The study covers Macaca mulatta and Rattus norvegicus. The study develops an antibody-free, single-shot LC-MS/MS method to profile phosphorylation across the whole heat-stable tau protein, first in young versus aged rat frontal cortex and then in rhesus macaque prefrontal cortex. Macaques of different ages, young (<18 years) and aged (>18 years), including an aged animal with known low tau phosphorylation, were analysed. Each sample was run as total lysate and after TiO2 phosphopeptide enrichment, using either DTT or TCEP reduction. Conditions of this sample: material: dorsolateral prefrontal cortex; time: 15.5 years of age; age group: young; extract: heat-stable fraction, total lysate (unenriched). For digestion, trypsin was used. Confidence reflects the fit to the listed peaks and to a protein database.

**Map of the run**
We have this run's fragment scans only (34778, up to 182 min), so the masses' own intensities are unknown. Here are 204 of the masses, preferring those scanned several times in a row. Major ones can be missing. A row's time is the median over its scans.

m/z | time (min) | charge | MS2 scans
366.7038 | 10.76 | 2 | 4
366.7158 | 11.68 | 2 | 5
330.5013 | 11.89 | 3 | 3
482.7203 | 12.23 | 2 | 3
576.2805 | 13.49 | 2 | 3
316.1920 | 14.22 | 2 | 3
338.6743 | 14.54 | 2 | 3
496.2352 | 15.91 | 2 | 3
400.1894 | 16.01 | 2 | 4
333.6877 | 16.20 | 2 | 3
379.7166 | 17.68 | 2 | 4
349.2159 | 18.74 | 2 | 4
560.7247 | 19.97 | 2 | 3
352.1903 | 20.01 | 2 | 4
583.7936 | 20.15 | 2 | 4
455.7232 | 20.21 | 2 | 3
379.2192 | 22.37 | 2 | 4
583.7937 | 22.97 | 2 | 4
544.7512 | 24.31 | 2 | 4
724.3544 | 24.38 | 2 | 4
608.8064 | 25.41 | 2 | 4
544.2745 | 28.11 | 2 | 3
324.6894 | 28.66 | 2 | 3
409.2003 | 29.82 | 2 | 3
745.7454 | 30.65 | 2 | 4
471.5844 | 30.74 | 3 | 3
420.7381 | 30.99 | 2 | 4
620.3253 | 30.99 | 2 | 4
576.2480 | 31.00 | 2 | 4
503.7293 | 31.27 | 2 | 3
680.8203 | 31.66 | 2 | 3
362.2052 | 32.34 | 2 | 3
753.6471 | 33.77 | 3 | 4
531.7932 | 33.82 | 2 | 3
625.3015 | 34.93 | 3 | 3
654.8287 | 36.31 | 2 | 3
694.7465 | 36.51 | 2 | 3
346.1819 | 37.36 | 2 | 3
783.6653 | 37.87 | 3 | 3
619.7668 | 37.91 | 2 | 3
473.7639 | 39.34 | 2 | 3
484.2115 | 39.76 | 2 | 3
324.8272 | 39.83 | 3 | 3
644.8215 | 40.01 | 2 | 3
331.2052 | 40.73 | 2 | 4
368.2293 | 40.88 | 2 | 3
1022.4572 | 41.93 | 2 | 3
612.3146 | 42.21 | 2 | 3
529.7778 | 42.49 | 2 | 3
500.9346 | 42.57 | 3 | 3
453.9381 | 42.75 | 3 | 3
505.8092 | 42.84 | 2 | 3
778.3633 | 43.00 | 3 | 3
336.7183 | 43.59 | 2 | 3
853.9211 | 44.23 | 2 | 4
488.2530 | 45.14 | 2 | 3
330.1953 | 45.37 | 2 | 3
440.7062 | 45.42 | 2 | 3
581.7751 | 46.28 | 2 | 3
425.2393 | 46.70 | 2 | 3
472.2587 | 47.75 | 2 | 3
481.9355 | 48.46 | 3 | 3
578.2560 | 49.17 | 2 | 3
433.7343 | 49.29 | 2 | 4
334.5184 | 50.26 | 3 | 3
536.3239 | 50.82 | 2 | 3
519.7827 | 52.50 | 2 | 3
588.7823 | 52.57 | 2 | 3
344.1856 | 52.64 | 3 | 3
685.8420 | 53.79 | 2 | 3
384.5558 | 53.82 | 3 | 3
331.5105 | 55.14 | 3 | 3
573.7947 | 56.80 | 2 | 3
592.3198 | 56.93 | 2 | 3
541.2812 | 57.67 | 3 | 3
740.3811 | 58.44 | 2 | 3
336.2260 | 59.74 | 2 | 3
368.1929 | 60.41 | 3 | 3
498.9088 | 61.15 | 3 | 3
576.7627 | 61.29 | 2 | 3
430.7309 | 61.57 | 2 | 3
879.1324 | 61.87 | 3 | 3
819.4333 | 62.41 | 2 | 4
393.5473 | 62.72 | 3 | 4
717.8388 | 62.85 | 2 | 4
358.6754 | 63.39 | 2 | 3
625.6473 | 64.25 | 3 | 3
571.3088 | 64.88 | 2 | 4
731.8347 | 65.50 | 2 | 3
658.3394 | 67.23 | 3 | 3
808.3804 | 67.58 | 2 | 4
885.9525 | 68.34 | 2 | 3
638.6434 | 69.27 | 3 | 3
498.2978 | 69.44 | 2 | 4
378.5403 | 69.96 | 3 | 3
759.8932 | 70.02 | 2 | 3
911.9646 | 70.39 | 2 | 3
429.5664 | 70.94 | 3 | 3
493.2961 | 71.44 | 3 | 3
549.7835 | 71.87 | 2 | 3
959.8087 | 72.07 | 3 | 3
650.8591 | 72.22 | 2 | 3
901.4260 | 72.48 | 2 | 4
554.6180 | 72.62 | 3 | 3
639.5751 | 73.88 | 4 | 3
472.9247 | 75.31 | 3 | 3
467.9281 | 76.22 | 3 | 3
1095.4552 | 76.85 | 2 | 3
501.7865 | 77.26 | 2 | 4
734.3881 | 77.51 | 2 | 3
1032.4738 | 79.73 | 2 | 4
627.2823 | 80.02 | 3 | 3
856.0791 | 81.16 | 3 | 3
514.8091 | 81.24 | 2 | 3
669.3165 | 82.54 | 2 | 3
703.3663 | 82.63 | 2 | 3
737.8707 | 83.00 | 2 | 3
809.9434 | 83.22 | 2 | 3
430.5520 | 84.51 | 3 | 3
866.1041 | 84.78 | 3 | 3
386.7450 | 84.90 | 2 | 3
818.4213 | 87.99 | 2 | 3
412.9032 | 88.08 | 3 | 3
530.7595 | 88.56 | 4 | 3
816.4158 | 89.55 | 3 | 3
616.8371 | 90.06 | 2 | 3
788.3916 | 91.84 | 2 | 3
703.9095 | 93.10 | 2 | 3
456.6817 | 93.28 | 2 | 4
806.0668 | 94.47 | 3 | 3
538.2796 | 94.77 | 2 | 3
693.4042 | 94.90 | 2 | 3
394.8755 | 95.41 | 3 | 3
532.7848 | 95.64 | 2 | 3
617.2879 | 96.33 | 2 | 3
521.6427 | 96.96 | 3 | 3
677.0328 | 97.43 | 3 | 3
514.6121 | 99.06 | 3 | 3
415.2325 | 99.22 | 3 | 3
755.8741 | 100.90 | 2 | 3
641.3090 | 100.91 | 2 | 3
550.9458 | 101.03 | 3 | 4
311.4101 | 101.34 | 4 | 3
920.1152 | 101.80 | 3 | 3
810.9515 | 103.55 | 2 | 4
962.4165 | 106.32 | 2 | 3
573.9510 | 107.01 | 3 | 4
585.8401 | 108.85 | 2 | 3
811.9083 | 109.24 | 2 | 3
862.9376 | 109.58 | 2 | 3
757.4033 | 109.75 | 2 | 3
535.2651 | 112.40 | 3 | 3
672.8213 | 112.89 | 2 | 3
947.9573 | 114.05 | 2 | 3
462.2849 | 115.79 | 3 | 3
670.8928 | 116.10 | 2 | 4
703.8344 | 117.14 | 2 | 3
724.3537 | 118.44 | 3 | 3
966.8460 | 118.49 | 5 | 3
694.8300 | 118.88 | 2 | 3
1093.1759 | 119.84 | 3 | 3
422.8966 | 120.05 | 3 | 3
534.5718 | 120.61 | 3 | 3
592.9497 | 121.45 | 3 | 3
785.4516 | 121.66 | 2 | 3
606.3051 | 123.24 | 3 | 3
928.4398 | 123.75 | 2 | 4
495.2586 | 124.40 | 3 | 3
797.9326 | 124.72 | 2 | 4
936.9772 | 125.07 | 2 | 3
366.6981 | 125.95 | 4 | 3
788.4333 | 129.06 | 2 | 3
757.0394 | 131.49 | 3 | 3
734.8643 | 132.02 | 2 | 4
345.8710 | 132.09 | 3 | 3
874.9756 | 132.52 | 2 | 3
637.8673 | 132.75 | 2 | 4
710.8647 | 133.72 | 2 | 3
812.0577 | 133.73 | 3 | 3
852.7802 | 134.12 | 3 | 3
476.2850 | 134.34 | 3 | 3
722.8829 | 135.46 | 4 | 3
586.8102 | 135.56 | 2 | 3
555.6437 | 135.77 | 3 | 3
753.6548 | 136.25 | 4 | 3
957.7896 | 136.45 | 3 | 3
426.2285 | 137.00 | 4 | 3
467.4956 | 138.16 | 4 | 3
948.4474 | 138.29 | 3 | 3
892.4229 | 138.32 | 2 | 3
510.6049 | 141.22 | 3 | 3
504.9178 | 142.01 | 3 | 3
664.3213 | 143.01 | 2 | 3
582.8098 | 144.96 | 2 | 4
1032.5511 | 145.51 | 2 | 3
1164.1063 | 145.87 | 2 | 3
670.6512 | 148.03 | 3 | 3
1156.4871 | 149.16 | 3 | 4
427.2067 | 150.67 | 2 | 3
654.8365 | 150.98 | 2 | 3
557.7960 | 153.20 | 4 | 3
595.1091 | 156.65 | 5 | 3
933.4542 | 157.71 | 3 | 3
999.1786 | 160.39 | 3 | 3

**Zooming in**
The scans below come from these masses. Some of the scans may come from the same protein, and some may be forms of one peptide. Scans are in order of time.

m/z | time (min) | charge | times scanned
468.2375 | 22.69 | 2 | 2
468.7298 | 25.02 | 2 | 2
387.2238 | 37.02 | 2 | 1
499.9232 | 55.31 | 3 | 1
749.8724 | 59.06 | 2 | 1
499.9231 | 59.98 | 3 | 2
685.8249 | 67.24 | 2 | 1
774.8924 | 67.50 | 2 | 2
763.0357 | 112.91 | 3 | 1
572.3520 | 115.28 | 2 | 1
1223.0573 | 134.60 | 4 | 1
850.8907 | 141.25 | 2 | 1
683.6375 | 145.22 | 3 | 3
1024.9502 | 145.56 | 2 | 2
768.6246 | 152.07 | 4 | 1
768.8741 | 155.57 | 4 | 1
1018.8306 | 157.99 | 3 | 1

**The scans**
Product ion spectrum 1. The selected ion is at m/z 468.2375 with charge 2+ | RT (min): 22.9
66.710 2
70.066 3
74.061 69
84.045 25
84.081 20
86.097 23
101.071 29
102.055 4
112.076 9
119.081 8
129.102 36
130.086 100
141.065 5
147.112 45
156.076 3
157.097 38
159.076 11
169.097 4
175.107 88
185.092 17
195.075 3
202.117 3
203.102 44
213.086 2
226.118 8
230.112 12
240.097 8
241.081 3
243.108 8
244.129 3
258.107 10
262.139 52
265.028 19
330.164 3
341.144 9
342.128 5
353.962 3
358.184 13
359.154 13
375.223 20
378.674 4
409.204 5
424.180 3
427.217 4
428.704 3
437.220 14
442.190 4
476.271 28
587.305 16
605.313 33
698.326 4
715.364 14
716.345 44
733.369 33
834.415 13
Ions assigned:
130.09: y1-NH3
175.11: a2
74.06: a1
262.14: y2
147.11: y1
203.10: b2
716.35: y6-NH3
129.10: y1-H2O
605.31: y5
733.37: y6
101.07: Q immonium
476.27: y4
84.05: E-H2O immonium
86.10: L/I immonium
84.08: K-NH3 immonium
375.22: y3
185.09: b2-H2O
587.31: y5-H2O
715.36: y6-H2O
359.15: TQE internal
834.42: y7
358.18: y6-H2O++
230.11: TQ internal
258.11: QE internal
341.14: TQE-H2O internal
240.10: QE-H2O internal
409.20: y7-NH3++
102.06: E immonium
442.19: b4-H2O
244.13: y2-H2O
330.16: TID internal
202.12: TQ-CO internal
Sequence: TTQETIDK, 0.99

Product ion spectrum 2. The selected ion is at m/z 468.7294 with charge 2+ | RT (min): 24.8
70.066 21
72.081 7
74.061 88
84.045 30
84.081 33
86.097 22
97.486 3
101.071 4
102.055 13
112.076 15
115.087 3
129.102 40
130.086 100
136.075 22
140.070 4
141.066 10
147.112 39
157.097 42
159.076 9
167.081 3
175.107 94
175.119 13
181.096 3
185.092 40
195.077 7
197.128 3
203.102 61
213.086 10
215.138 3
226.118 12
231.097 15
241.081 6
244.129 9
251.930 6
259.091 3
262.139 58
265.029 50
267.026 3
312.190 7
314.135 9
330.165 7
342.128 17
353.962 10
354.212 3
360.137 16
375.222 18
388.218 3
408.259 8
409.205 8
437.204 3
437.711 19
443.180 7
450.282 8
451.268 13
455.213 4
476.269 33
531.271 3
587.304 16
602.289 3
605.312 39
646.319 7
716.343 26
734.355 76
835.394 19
Against scan 1, the neutral mass is about 0.98 Da heavier. Shared peaks include that scan's b2, y1, y2, y3, y4 and y5. Moved by the same mass: scan 1's y6 to 734.36, y7 to 835.39.
Ions assigned:
130.09: y1-NH3
175.11: a2
74.06: a1
734.36: y6
203.10: b2
262.14: y2
129.10: y1-H2O
185.09: b2-H2O
605.31: y5
147.11: y1
84.08: K-NH3 immonium
476.27: y4
84.05: E-H2O immonium
716.34: y6-H2O
86.10: L/I immonium
835.39: y7
375.22: y3
342.13: TQ[+0.9840]E-H2O internal
587.30: y5-H2O
360.14: TQ[+0.9840]E internal
231.10: TQ[+0.9840] internal
102.06: E immonium
213.09: TQ[+0.9840]-H2O internal
244.13: y2-H2O
314.14: b3-H2O
330.17: TID internal
443.18: b4-H2O
241.08: Q[+0.9840]E-H2O internal
259.09: Q[+0.9840]E internal
197.13: TI-H2O internal
215.14: TI internal
Sequence: TTQ[+0.9840]ETIDK, 0.99

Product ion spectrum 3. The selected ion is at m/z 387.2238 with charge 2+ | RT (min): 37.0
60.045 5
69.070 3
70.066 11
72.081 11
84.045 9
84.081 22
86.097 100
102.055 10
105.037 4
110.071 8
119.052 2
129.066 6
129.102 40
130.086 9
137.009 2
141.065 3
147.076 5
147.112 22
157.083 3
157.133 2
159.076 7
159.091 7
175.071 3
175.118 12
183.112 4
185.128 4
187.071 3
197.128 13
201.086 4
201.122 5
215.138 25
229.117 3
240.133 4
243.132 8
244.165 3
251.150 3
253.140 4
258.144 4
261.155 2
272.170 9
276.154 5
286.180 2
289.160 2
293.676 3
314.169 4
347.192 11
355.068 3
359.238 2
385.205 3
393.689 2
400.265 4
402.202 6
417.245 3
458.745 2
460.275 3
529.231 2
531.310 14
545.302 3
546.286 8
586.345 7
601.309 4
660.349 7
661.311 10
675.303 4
Ions assigned:
86.10: L/I immonium
129.10: y1-H2O
147.11: y1
84.08: K-NH3 immonium
347.19: y3
102.06: E immonium
84.05: E-H2O immonium
130.09: y1-NH3
660.35: y6
276.15: y2
258.14: y2-H2O
185.13: b2
314.17: b3
385.21: AELA internal
460.28: y4
157.13: a2
Sequence: IAELAEK, 0.80; or ALEIAEK, 0.05

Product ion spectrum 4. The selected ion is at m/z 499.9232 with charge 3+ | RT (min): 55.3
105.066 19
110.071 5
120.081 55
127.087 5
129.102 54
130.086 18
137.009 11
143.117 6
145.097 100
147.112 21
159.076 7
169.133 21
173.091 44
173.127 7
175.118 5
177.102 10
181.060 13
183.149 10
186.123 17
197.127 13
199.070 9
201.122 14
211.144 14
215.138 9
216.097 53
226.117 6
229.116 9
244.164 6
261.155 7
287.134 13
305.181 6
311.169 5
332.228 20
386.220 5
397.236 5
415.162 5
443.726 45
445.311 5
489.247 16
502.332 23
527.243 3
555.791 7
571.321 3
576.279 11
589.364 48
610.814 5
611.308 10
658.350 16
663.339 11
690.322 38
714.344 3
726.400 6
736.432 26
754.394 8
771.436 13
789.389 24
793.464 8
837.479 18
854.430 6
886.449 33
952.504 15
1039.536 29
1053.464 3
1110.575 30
Ions assigned:
145.10: a2
120.08: F immonium
129.10: y1-H2O
216.10: SQ internal
589.36: y6
173.09: b2
1110.58: y11
1039.54: y10
736.43: y7
502.33: y5
147.11: y1
332.23: y3
837.48: y8
130.09: y1-NH3
186.12: GK internal
952.50: y9
287.13: ASQ internal
663.34: y13++
611.31: y12-NH3++
555.79: y11++
159.08: AS internal
445.31: y4
610.81: y12-H2O++
Sequence: TASQASDTFSGIGKK, 0.99

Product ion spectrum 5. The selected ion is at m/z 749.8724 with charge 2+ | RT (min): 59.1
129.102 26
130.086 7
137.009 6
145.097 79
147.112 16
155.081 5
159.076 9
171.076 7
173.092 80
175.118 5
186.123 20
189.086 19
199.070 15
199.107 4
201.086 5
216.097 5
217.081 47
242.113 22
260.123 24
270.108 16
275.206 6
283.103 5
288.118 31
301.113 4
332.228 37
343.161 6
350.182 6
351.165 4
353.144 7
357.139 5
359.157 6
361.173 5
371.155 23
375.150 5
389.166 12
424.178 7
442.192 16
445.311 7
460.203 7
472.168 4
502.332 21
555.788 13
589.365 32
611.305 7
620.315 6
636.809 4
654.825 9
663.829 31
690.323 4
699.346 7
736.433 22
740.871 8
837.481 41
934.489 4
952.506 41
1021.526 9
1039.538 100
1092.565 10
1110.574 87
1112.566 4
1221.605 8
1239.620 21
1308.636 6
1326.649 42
Compared with scan 4, this peptide measures about 0.98 Da heavier. Shared peaks include that scan's y5, y6, y7, y8, y9, y10, y11 and y11++. Shifted by that mass, divided by the ion's charge: scan 4's y13++ to 663.83.
Ions assigned:
1039.54: y10
1110.57: y11
173.09: b2
145.10: a2
217.08: SQ[+0.9840] internal
1326.65: y13
837.48: y8
952.51: y9
332.23: y3
589.37: y6
288.12: ASQ[+0.9840] internal
663.83: y13++
129.10: y1-H2O
260.12: b3
371.16: b4-H2O
736.43: y7
242.11: b3-H2O
1239.62: y12
502.33: y5
186.12: GK internal
189.09: SQ[+0.9840]-CO internal
147.11: y1
442.19: b5-H2O
270.11: ASQ[+0.9840]-H2O internal
199.07: SQ[+0.9840]-H2O internal
555.79: y11++
389.17: b4
1092.57: y11-H2O
159.08: AS internal
654.83: y13-H2O++
1021.53: y10-H2O
1221.61: y12-H2O
740.87: prec-H2O++
445.31: y4
460.20: b5
611.31: y12-H2O++
130.09: y1-NH3
699.35: y14++
1308.64: y13-H2O
275.21: y2
359.16: ASQ[+0.9840]A internal
620.32: y12++
201.09: Q[+0.9840]A internal
375.15: SQ[+0.9840]AS internal
155.08: b2-H2O
361.17: a4
934.49: y9-H2O
Sequence: TASQ[+0.9840]ASDTFSGIGKK, 0.99

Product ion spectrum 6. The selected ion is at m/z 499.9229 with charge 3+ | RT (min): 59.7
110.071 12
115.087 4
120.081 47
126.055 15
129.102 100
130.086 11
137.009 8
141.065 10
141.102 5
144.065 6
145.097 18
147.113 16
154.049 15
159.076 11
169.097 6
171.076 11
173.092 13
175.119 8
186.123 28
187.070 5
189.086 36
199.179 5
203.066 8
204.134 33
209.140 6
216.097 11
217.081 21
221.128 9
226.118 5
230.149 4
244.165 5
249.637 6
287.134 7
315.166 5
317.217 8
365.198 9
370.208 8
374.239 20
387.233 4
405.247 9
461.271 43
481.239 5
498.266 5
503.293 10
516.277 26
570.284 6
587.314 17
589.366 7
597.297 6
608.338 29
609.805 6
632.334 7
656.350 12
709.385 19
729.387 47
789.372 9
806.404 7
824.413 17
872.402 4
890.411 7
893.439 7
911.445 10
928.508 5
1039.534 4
Ions assigned:
129.10: y1-H2O
120.08: F immonium
461.27: y5
189.09: DT-CO internal
204.13: y2
608.34: y6
186.12: y2-H2O
516.28: b5
217.08: DT internal
374.24: y4
709.39: y7
145.10: TA-CO internal
824.41: y8
587.31: b6
147.11: y1
173.09: TA internal
130.09: y1-NH3
216.10: SQ internal
159.08: AS internal
911.45: y9
141.07: AS-H2O internal
789.37: b8
317.22: y3
370.21: b4-H2O
203.07: SD internal
893.44: y9-H2O
287.13: ASQ internal
890.41: b9
806.40: y8-H2O
570.28: b6-NH3
249.64: b5-H2O++
315.17: SGIG internal
498.27: b5-H2O
872.40: b9-H2O
230.15: b2
Sequence: KTASQASDTFSGIGK, 0.99

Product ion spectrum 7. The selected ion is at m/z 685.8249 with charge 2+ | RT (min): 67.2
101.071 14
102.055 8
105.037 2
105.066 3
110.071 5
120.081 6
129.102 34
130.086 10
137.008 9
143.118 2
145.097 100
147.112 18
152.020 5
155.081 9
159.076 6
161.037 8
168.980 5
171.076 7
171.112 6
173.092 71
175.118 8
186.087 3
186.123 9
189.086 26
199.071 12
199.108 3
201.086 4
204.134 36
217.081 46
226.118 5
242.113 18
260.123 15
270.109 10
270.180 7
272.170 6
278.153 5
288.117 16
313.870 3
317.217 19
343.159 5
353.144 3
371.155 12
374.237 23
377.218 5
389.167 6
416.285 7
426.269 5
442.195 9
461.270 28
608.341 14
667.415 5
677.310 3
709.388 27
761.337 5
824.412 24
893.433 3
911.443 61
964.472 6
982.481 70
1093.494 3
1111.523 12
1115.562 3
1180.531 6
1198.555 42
Against scan 5, the neutral mass is about 128.10 Da lighter. Shared peaks include that scan's b2, b3, b4 and y1. Shifted by that mass: that scan's y3 to 204.13 (y2 here), y4 to 317.22 (y3 here), y5 to 374.24 (y4 here), y6 to 461.27 (y5 here), y7 to 608.34 (y6 here).
Ions assigned:
145.10: a2
173.09: b2
982.48: y10
911.44: y9
217.08: SQ[+0.9840] internal
1198.56: y12
204.13: y2
129.10: y1-H2O
461.27: y5
709.39: y7
189.09: SQ[+0.9840]-CO internal
824.41: y8
374.24: y4
317.22: y3
147.11: y1
242.11: b3-H2O
288.12: ASQ[+0.9840] internal
260.12: b3
608.34: y6
199.07: SQ[+0.9840]-H2O internal
371.16: b4-H2O
1111.52: y11
270.11: ASQ[+0.9840]-H2O internal
130.09: y1-NH3
186.12: y2-H2O
442.20: b5-H2O
155.08: b2-H2O
389.17: b4
120.08: F immonium
964.47: y10-H2O
171.11: GI internal
159.08: AS internal
201.09: Q[+0.9840]A internal
677.31: prec-NH3++
893.43: y9-H2O
143.12: GI-CO internal
Sequence: TASQ[+0.9840]ASDTFSGIGK, 0.99

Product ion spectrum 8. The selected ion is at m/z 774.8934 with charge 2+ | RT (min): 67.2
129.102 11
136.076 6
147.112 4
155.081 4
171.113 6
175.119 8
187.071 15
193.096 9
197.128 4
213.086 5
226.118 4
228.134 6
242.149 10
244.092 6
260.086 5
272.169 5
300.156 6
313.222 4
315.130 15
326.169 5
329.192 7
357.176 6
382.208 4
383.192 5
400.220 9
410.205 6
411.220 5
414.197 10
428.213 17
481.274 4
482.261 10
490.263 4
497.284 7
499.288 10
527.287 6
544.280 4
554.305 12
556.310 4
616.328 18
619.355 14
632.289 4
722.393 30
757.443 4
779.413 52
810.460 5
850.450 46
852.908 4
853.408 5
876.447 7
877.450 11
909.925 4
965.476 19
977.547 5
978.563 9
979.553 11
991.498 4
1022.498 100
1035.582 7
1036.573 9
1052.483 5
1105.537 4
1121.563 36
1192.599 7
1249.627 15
Ions assigned: no ion series assigned
Sequence: not identified

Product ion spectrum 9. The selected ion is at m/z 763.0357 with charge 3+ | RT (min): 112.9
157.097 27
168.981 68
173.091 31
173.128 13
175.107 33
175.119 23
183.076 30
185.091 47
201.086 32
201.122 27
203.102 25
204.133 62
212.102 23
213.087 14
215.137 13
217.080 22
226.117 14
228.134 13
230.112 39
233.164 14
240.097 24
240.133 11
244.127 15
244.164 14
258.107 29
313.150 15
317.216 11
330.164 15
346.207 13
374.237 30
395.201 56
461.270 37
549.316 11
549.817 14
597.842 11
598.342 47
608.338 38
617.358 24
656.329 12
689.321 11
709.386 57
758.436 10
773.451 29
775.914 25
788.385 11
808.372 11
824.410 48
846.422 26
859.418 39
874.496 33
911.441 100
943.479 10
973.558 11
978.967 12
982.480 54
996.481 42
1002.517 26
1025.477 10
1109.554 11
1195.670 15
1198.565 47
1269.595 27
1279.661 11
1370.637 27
Compared with scan 7, the neutral mass is about 916.45 Da heavier. The peaks in common include scan 7's y4, y5, y6, y7, y8, y9, y10 and y12.
Ions assigned:
911.44: y9
204.13: y2
709.39: y7
982.48: y10
824.41: y8
1198.57: y12
185.09: b2-H2O
230.11: TQ internal
608.34: y6
461.27: y5
175.11: a2
201.09: Q[+0.9840]A internal
173.09: TA internal
374.24: y4
258.11: QE internal
1269.60: y13
1370.64: y14
203.10: b2
240.10: QE-H2O internal
212.10: TQ-H2O internal
217.08: SQ[+0.9840] internal
244.13: DK internal
330.16: TID internal
313.15: b3-H2O
228.13: GIG internal
215.14: TI internal
656.33: b6-H2O
978.97: y19++
317.22: y3
Sequence: TTQETIDKTASQ[+0.9840]ASDTFSGIGK, 0.98

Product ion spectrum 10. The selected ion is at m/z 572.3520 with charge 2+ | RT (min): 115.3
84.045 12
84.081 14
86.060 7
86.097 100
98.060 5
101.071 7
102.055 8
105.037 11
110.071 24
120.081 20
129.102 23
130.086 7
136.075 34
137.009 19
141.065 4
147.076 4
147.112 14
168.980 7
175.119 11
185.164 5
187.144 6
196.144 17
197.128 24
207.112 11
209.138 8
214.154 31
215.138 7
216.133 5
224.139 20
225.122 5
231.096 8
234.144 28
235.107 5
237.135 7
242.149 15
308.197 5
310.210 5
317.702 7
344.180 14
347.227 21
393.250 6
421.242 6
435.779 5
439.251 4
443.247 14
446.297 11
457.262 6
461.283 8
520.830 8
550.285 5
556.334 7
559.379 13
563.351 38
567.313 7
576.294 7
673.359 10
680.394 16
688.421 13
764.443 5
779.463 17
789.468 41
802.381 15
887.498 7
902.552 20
Ions assigned:
86.10: L/I immonium
789.47: y7
563.35: prec-H2O++
214.15: a2
234.14: y2
197.13: IT-H2O internal
129.10: y1-H2O
347.23: y3
902.55: y8
224.14: b2-H2O
779.46: b7-H2O
680.39: b6-H2O
242.15: b2
147.11: y1
84.08: K-NH3 immonium
344.18: ITE internal
443.25: TELV internal
559.38: y5
688.42: y6
84.05: E-H2O immonium
446.30: y4
231.10: TE internal
102.06: E immonium
130.09: y1-NH3
567.31: b5-H2O
101.07: a1
215.14: IT internal
457.26: LITE internal
187.14: IT-CO internal
216.13: y2-H2O
225.12: b2-NH3
439.25: b4-NH3
Sequence: QLITELVISK, 0.99

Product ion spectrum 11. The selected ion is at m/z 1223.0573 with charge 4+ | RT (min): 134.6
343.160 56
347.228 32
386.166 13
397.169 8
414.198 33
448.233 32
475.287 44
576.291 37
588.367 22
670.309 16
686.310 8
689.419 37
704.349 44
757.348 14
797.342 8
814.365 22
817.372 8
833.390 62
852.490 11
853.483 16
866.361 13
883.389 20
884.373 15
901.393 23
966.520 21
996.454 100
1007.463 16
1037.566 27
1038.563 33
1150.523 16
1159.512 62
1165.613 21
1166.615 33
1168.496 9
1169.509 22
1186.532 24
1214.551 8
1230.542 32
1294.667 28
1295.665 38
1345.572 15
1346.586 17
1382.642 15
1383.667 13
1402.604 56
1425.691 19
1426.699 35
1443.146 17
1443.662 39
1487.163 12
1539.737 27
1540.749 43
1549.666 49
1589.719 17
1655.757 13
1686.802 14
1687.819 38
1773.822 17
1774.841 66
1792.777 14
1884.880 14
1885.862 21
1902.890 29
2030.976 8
Ions assigned:
833.39: b7
1038.56: y8
852.49: y7
Sequence: VMYADRPPS[+79.9663]HTDPVTLQYC[+57.0215]C[+57.0215]LTDDHQAFRPPTWAELARHR with an M+1 precursor, 0.15; or VMYADRPPSHTDPVTLQY[+79.9663]C[+57.0215]C[+57.0215]LTDDHQAFRPPTWAELARHR with an M+1 precursor, 0.10; or VMYADRPPSHT[+79.9663]DPVTLQYC[+57.0215]C[+57.0215]LTDDHQAFRPPTWAELARHR with an M+1 precursor, 0.10; or VMY[+79.9663]ADRPPSHTDPVTLQYC[+57.0215]C[+57.0215]LTDDHQAFRPPTWAELARHR with an M+1 precursor, 0.10

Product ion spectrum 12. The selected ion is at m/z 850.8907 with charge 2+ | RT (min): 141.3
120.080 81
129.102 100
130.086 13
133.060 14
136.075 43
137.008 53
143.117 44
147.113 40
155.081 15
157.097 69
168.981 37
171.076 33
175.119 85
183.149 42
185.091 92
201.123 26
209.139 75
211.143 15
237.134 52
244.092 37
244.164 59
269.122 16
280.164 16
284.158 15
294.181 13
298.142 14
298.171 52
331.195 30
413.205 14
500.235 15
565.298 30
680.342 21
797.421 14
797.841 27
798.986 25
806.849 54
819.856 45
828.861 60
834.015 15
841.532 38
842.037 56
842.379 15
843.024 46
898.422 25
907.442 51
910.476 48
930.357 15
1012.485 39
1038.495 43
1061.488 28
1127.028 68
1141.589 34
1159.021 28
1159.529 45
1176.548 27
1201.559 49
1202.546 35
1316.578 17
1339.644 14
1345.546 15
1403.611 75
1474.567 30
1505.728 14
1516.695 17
Ions assigned:
129.10: y1-H2O
185.09: b2
120.08: F immonium
1403.61: y12
157.10: a2
244.16: y2
298.17: b3
907.44: y8
1201.56: y10
136.08: Y immonium
1038.50: y9
147.11: y1
565.30: y5
331.20: y3
1516.70: y13
1316.58: y11
280.16: b3-H2O
500.24: b5
842.38: prec-NH3++
130.09: y1-NH3
Sequence: SPLSDYMNLDFSSPK, 0.90

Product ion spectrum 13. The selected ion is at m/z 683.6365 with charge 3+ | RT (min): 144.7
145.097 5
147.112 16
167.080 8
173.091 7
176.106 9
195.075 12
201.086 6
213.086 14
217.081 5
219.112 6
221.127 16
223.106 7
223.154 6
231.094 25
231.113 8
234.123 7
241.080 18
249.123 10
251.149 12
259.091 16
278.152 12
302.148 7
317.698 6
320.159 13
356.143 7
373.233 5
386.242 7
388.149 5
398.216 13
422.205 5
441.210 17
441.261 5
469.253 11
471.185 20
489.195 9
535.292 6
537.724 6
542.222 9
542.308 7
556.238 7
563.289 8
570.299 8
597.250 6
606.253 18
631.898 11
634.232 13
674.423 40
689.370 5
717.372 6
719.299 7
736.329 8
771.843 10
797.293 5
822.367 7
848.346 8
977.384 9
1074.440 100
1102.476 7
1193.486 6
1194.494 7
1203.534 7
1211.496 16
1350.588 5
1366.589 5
Ions assigned:
1074.44: y8
231.09: a2
241.08: b2-H2O
606.25: y9++
441.21: y3
259.09: b2
1211.50: y9
147.11: y1
221.13: FT-CO internal
398.22: FLH internal
320.16: FTA internal
634.23: PEEYD internal
251.15: LH internal
278.15: y2
469.25: AFLH internal
771.84: y12++
249.12: FT internal
489.20: y7++
977.38: y7
736.33: y11++
231.11: FT-H2O internal
848.35: y6
302.15: FTA-H2O internal
173.09: TA internal
1194.49: y9-H2O isotope
356.14: PEE internal
822.37: y13++
719.30: y5
556.24: y4
537.72: y8++
597.25: y9-H2O++
223.15: LH-CO internal
1193.49: y9-H2O
219.11: AF internal
797.29: PEEYDY internal
388.15: b3-H2O
145.10: TA-CO internal
Sequence: EEFTAFLHPEEYDYMK, 0.99

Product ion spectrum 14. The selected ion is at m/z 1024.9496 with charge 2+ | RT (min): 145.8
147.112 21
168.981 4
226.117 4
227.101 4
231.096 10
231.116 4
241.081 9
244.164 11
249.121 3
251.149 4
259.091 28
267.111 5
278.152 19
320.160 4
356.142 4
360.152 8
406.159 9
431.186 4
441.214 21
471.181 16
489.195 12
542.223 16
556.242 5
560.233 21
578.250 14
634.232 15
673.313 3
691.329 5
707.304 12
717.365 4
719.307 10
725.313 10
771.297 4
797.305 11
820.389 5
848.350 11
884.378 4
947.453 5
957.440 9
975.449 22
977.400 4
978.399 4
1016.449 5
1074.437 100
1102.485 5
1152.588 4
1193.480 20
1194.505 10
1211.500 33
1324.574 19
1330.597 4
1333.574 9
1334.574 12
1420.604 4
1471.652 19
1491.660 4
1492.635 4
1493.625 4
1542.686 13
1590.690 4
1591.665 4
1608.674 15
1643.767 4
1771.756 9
Same neutral mass as scan 13, at another charge. Recurring here: that scan's y2, y3, y4, y5, y6, y7, y8 and y9.
Ions assigned:
1074.44: y8
1211.50: y9
259.09: b2
975.45: b8
560.23: b5-H2O
147.11: y1
441.21: y3
1193.48: y9-H2O
278.15: y2
1471.65: y11
1324.57: y10
634.23: PEEYD internal
1608.67: b13
578.25: b5
1542.69: y12
489.20: b4-H2O
707.30: b6-H2O
848.35: y6
231.10: a2
719.31: y5
725.31: b6
1771.76: b14
406.16: b3
241.08: b2-H2O
957.44: b8-H2O
947.45: a8
556.24: y4
1016.45: prec-NH3++
820.39: b7-H2O
227.10: PE internal
1643.77: y13
251.15: LH internal
356.14: PEE internal
1330.60: b11
1590.69: b13-H2O
977.40: y7
320.16: FTA internal
249.12: FT internal
Sequence: EEFTAFLHPEEYDYMK, 0.99

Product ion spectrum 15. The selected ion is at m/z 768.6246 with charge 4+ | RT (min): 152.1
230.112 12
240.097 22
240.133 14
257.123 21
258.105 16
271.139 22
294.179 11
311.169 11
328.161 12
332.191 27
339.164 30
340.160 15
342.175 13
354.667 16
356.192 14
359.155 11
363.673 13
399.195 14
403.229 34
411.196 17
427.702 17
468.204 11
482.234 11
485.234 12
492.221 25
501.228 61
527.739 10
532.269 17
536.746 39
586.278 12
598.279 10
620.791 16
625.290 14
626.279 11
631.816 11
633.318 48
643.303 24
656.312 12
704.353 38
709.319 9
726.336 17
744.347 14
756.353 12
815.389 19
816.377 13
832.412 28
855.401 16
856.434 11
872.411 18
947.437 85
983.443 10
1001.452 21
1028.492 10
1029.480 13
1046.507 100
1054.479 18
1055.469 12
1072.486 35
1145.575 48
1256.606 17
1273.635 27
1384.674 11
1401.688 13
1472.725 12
Ions assigned:
1046.51: y10
947.44: y9
1145.58: y11
633.32: y6
704.35: y7
1072.49: b10
403.23: y4
339.16: b3-NH3
832.41: y8
1273.64: y12
332.19: y3
643.30: b6
240.10: b2-NH3
271.14: AAQ internal
1001.45: b9
257.12: b2
815.39: y8-NH3
872.41: b8
1054.48: b10-H2O
532.27: y5
726.34: b7-H2O
1256.61: y12-NH3
258.11: QE internal
399.20: AAQQ internal
356.19: b3
744.35: b7
625.29: b6-H2O
342.18: AAAQ internal
1029.48: y10-NH3
1401.69: y13
230.11: TQ internal
485.23: b4
1055.47: b10-NH3
328.16: AQQ internal
1472.73: y14
359.16: TQE internal
1384.67: y13-NH3
626.28: b6-NH3
468.20: b4-NH3
983.44: b9-H2O
1028.49: y10-H2O
Sequence: QQVEGTTQEAVSAAGAAAQQVVDQATEAGQK, 0.99

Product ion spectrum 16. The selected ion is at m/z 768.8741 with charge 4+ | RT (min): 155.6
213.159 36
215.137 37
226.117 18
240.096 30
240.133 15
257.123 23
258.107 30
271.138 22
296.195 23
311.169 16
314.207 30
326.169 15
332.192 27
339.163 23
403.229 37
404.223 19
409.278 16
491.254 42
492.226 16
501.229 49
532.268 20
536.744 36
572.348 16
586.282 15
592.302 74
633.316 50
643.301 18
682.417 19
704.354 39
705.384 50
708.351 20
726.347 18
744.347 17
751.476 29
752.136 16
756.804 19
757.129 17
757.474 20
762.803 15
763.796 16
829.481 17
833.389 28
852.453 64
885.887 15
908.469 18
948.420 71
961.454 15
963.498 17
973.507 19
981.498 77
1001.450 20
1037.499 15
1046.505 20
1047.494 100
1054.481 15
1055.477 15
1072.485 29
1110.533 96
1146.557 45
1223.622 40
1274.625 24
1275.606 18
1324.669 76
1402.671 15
Relative to scan 15, this peptide measures about 1.00 Da heavier. The peaks in common include scan 15's b7, b9, b10, y3, y4, y5, y6 and y7. Moved by the same mass: scan 15's y9 to 948.42, y10 to 1047.49, y11 to 1146.56, y12 to 1274.63, y13 to 1402.67.
Ions assigned:
1047.49: y10
948.42: y9
633.32: y6
1146.56: y11
704.35: y7
403.23: y4
258.11: EAG internal
240.10: b2-NH3
1072.49: b10
833.39: y8
332.19: y3
1274.63: y12
257.12: b2
339.16: b3-NH3
271.14: AAQ internal
532.27: y5
1001.45: b9
643.30: b6
744.35: b7
1055.48: b10-H2O isotope
1054.48: b10-H2O
1402.67: y13
Sequence: QQVEGTTQEAVSAAGAAAQQVVDQ[+0.9840]ATEAGQK, 0.98

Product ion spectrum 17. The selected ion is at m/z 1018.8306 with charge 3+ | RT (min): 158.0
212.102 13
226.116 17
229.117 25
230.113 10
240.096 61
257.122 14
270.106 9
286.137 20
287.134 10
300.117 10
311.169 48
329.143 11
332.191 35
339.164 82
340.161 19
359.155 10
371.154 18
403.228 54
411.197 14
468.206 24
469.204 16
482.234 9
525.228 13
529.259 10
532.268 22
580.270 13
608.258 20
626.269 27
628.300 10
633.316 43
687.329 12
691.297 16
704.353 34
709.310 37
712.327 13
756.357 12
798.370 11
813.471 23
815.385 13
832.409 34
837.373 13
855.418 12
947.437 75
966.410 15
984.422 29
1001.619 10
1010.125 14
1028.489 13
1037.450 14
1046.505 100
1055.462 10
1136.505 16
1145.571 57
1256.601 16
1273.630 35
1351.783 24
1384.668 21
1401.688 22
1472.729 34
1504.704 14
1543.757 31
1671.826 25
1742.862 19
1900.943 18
Relative to scan 15, the neutral mass is about 17.00 Da lighter. Shared peaks include that scan's y7, y8, y9, y10, y11, y12, y13 and y14.
Ions assigned:
1046.51: y10
339.16: b3
947.44: y9
240.10: b2
1145.57: y11
403.23: y4
311.17: a3
633.32: y6
709.31: b7-H2O
1273.63: y12
332.19: y3
1472.73: y14
832.41: y8
704.35: y7
1543.76: y15
984.42: b9
626.27: b6
229.12: VE internal
1671.83: y17
468.21: b4
1401.69: y13
532.27: y5
1384.67: y13-NH3
286.14: VEG internal
608.26: b6-H2O
1742.86: y18
1136.51: b11-H2O
1256.60: y12-NH3
966.41: b9-H2O
1037.45: b10-H2O
257.12: QQ internal
815.39: y8-NH3
1028.49: y10-H2O
212.10: a2
837.37: b8-H2O
525.23: b5
687.33: y7-NH3
329.14: QEA internal
230.11: TQ internal
1055.46: b10
287.13: SAAG internal
359.16: TQE internal
Sequence: [-17.0265]-QQVEGTTQEAVSAAGAAAQQVVDQATEAGQK, 0.90

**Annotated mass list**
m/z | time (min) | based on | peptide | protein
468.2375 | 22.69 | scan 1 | TTQETIDK | C10orf116
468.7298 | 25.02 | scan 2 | TTQ[+0.9840]ETIDK | C10orf116
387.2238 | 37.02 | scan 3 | IAELAEK (uncertain) | Kif11, if the peptide is right
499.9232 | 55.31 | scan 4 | TASQASDTFSGIGKK | C10orf116
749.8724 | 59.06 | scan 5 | TASQ[+0.9840]ASDTFSGIGKK | C10orf116
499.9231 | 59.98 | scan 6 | KTASQASDTFSGIGK | C10orf116
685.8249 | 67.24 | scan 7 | TASQ[+0.9840]ASDTFSGIGK | C10orf116
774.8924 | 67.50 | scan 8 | unknown | -
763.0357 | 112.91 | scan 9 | TTQETIDKTASQ[+0.9840]ASDTFSGIGK | C10orf116
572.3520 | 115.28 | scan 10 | QLITELVISK | SYN2
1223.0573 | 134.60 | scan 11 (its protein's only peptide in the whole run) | VMYADRPPS[+79.9663]HTDPVTLQYC[+57.0215]C[+57.0215]LTDDHQAFRPPTWAELARHR with an M+1 precursor (only a guess) | HELZ2, if the peptide is right (rests on one peptide)
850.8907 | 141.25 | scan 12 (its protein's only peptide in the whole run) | SPLSDYMNLDFSSPK | IRS2 (rests on one peptide)
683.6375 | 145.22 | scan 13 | EEFTAFLHPEEYDYMK | CALU
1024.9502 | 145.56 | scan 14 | EEFTAFLHPEEYDYMK | CALU
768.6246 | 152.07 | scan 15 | QQVEGTTQEAVSAAGAAAQQVVDQATEAGQK | a variant or close relative of C10orf116
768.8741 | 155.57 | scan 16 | QQVEGTTQEAVSAAGAAAQQVVDQ[+0.9840]ATEAGQK | a variant or close relative of C10orf116
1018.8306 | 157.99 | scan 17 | [-17.0265]-QQVEGTTQEAVSAAGAAAQQVVDQATEAGQK | a variant or close relative of C10orf116

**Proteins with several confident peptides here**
- Scans 1, 2, 4, 5, 6, 7, 9, 15, 16 and 17: 6 peptides of Adipose specific 2 (C10orf116, F7H4Y0) or of its close relatives.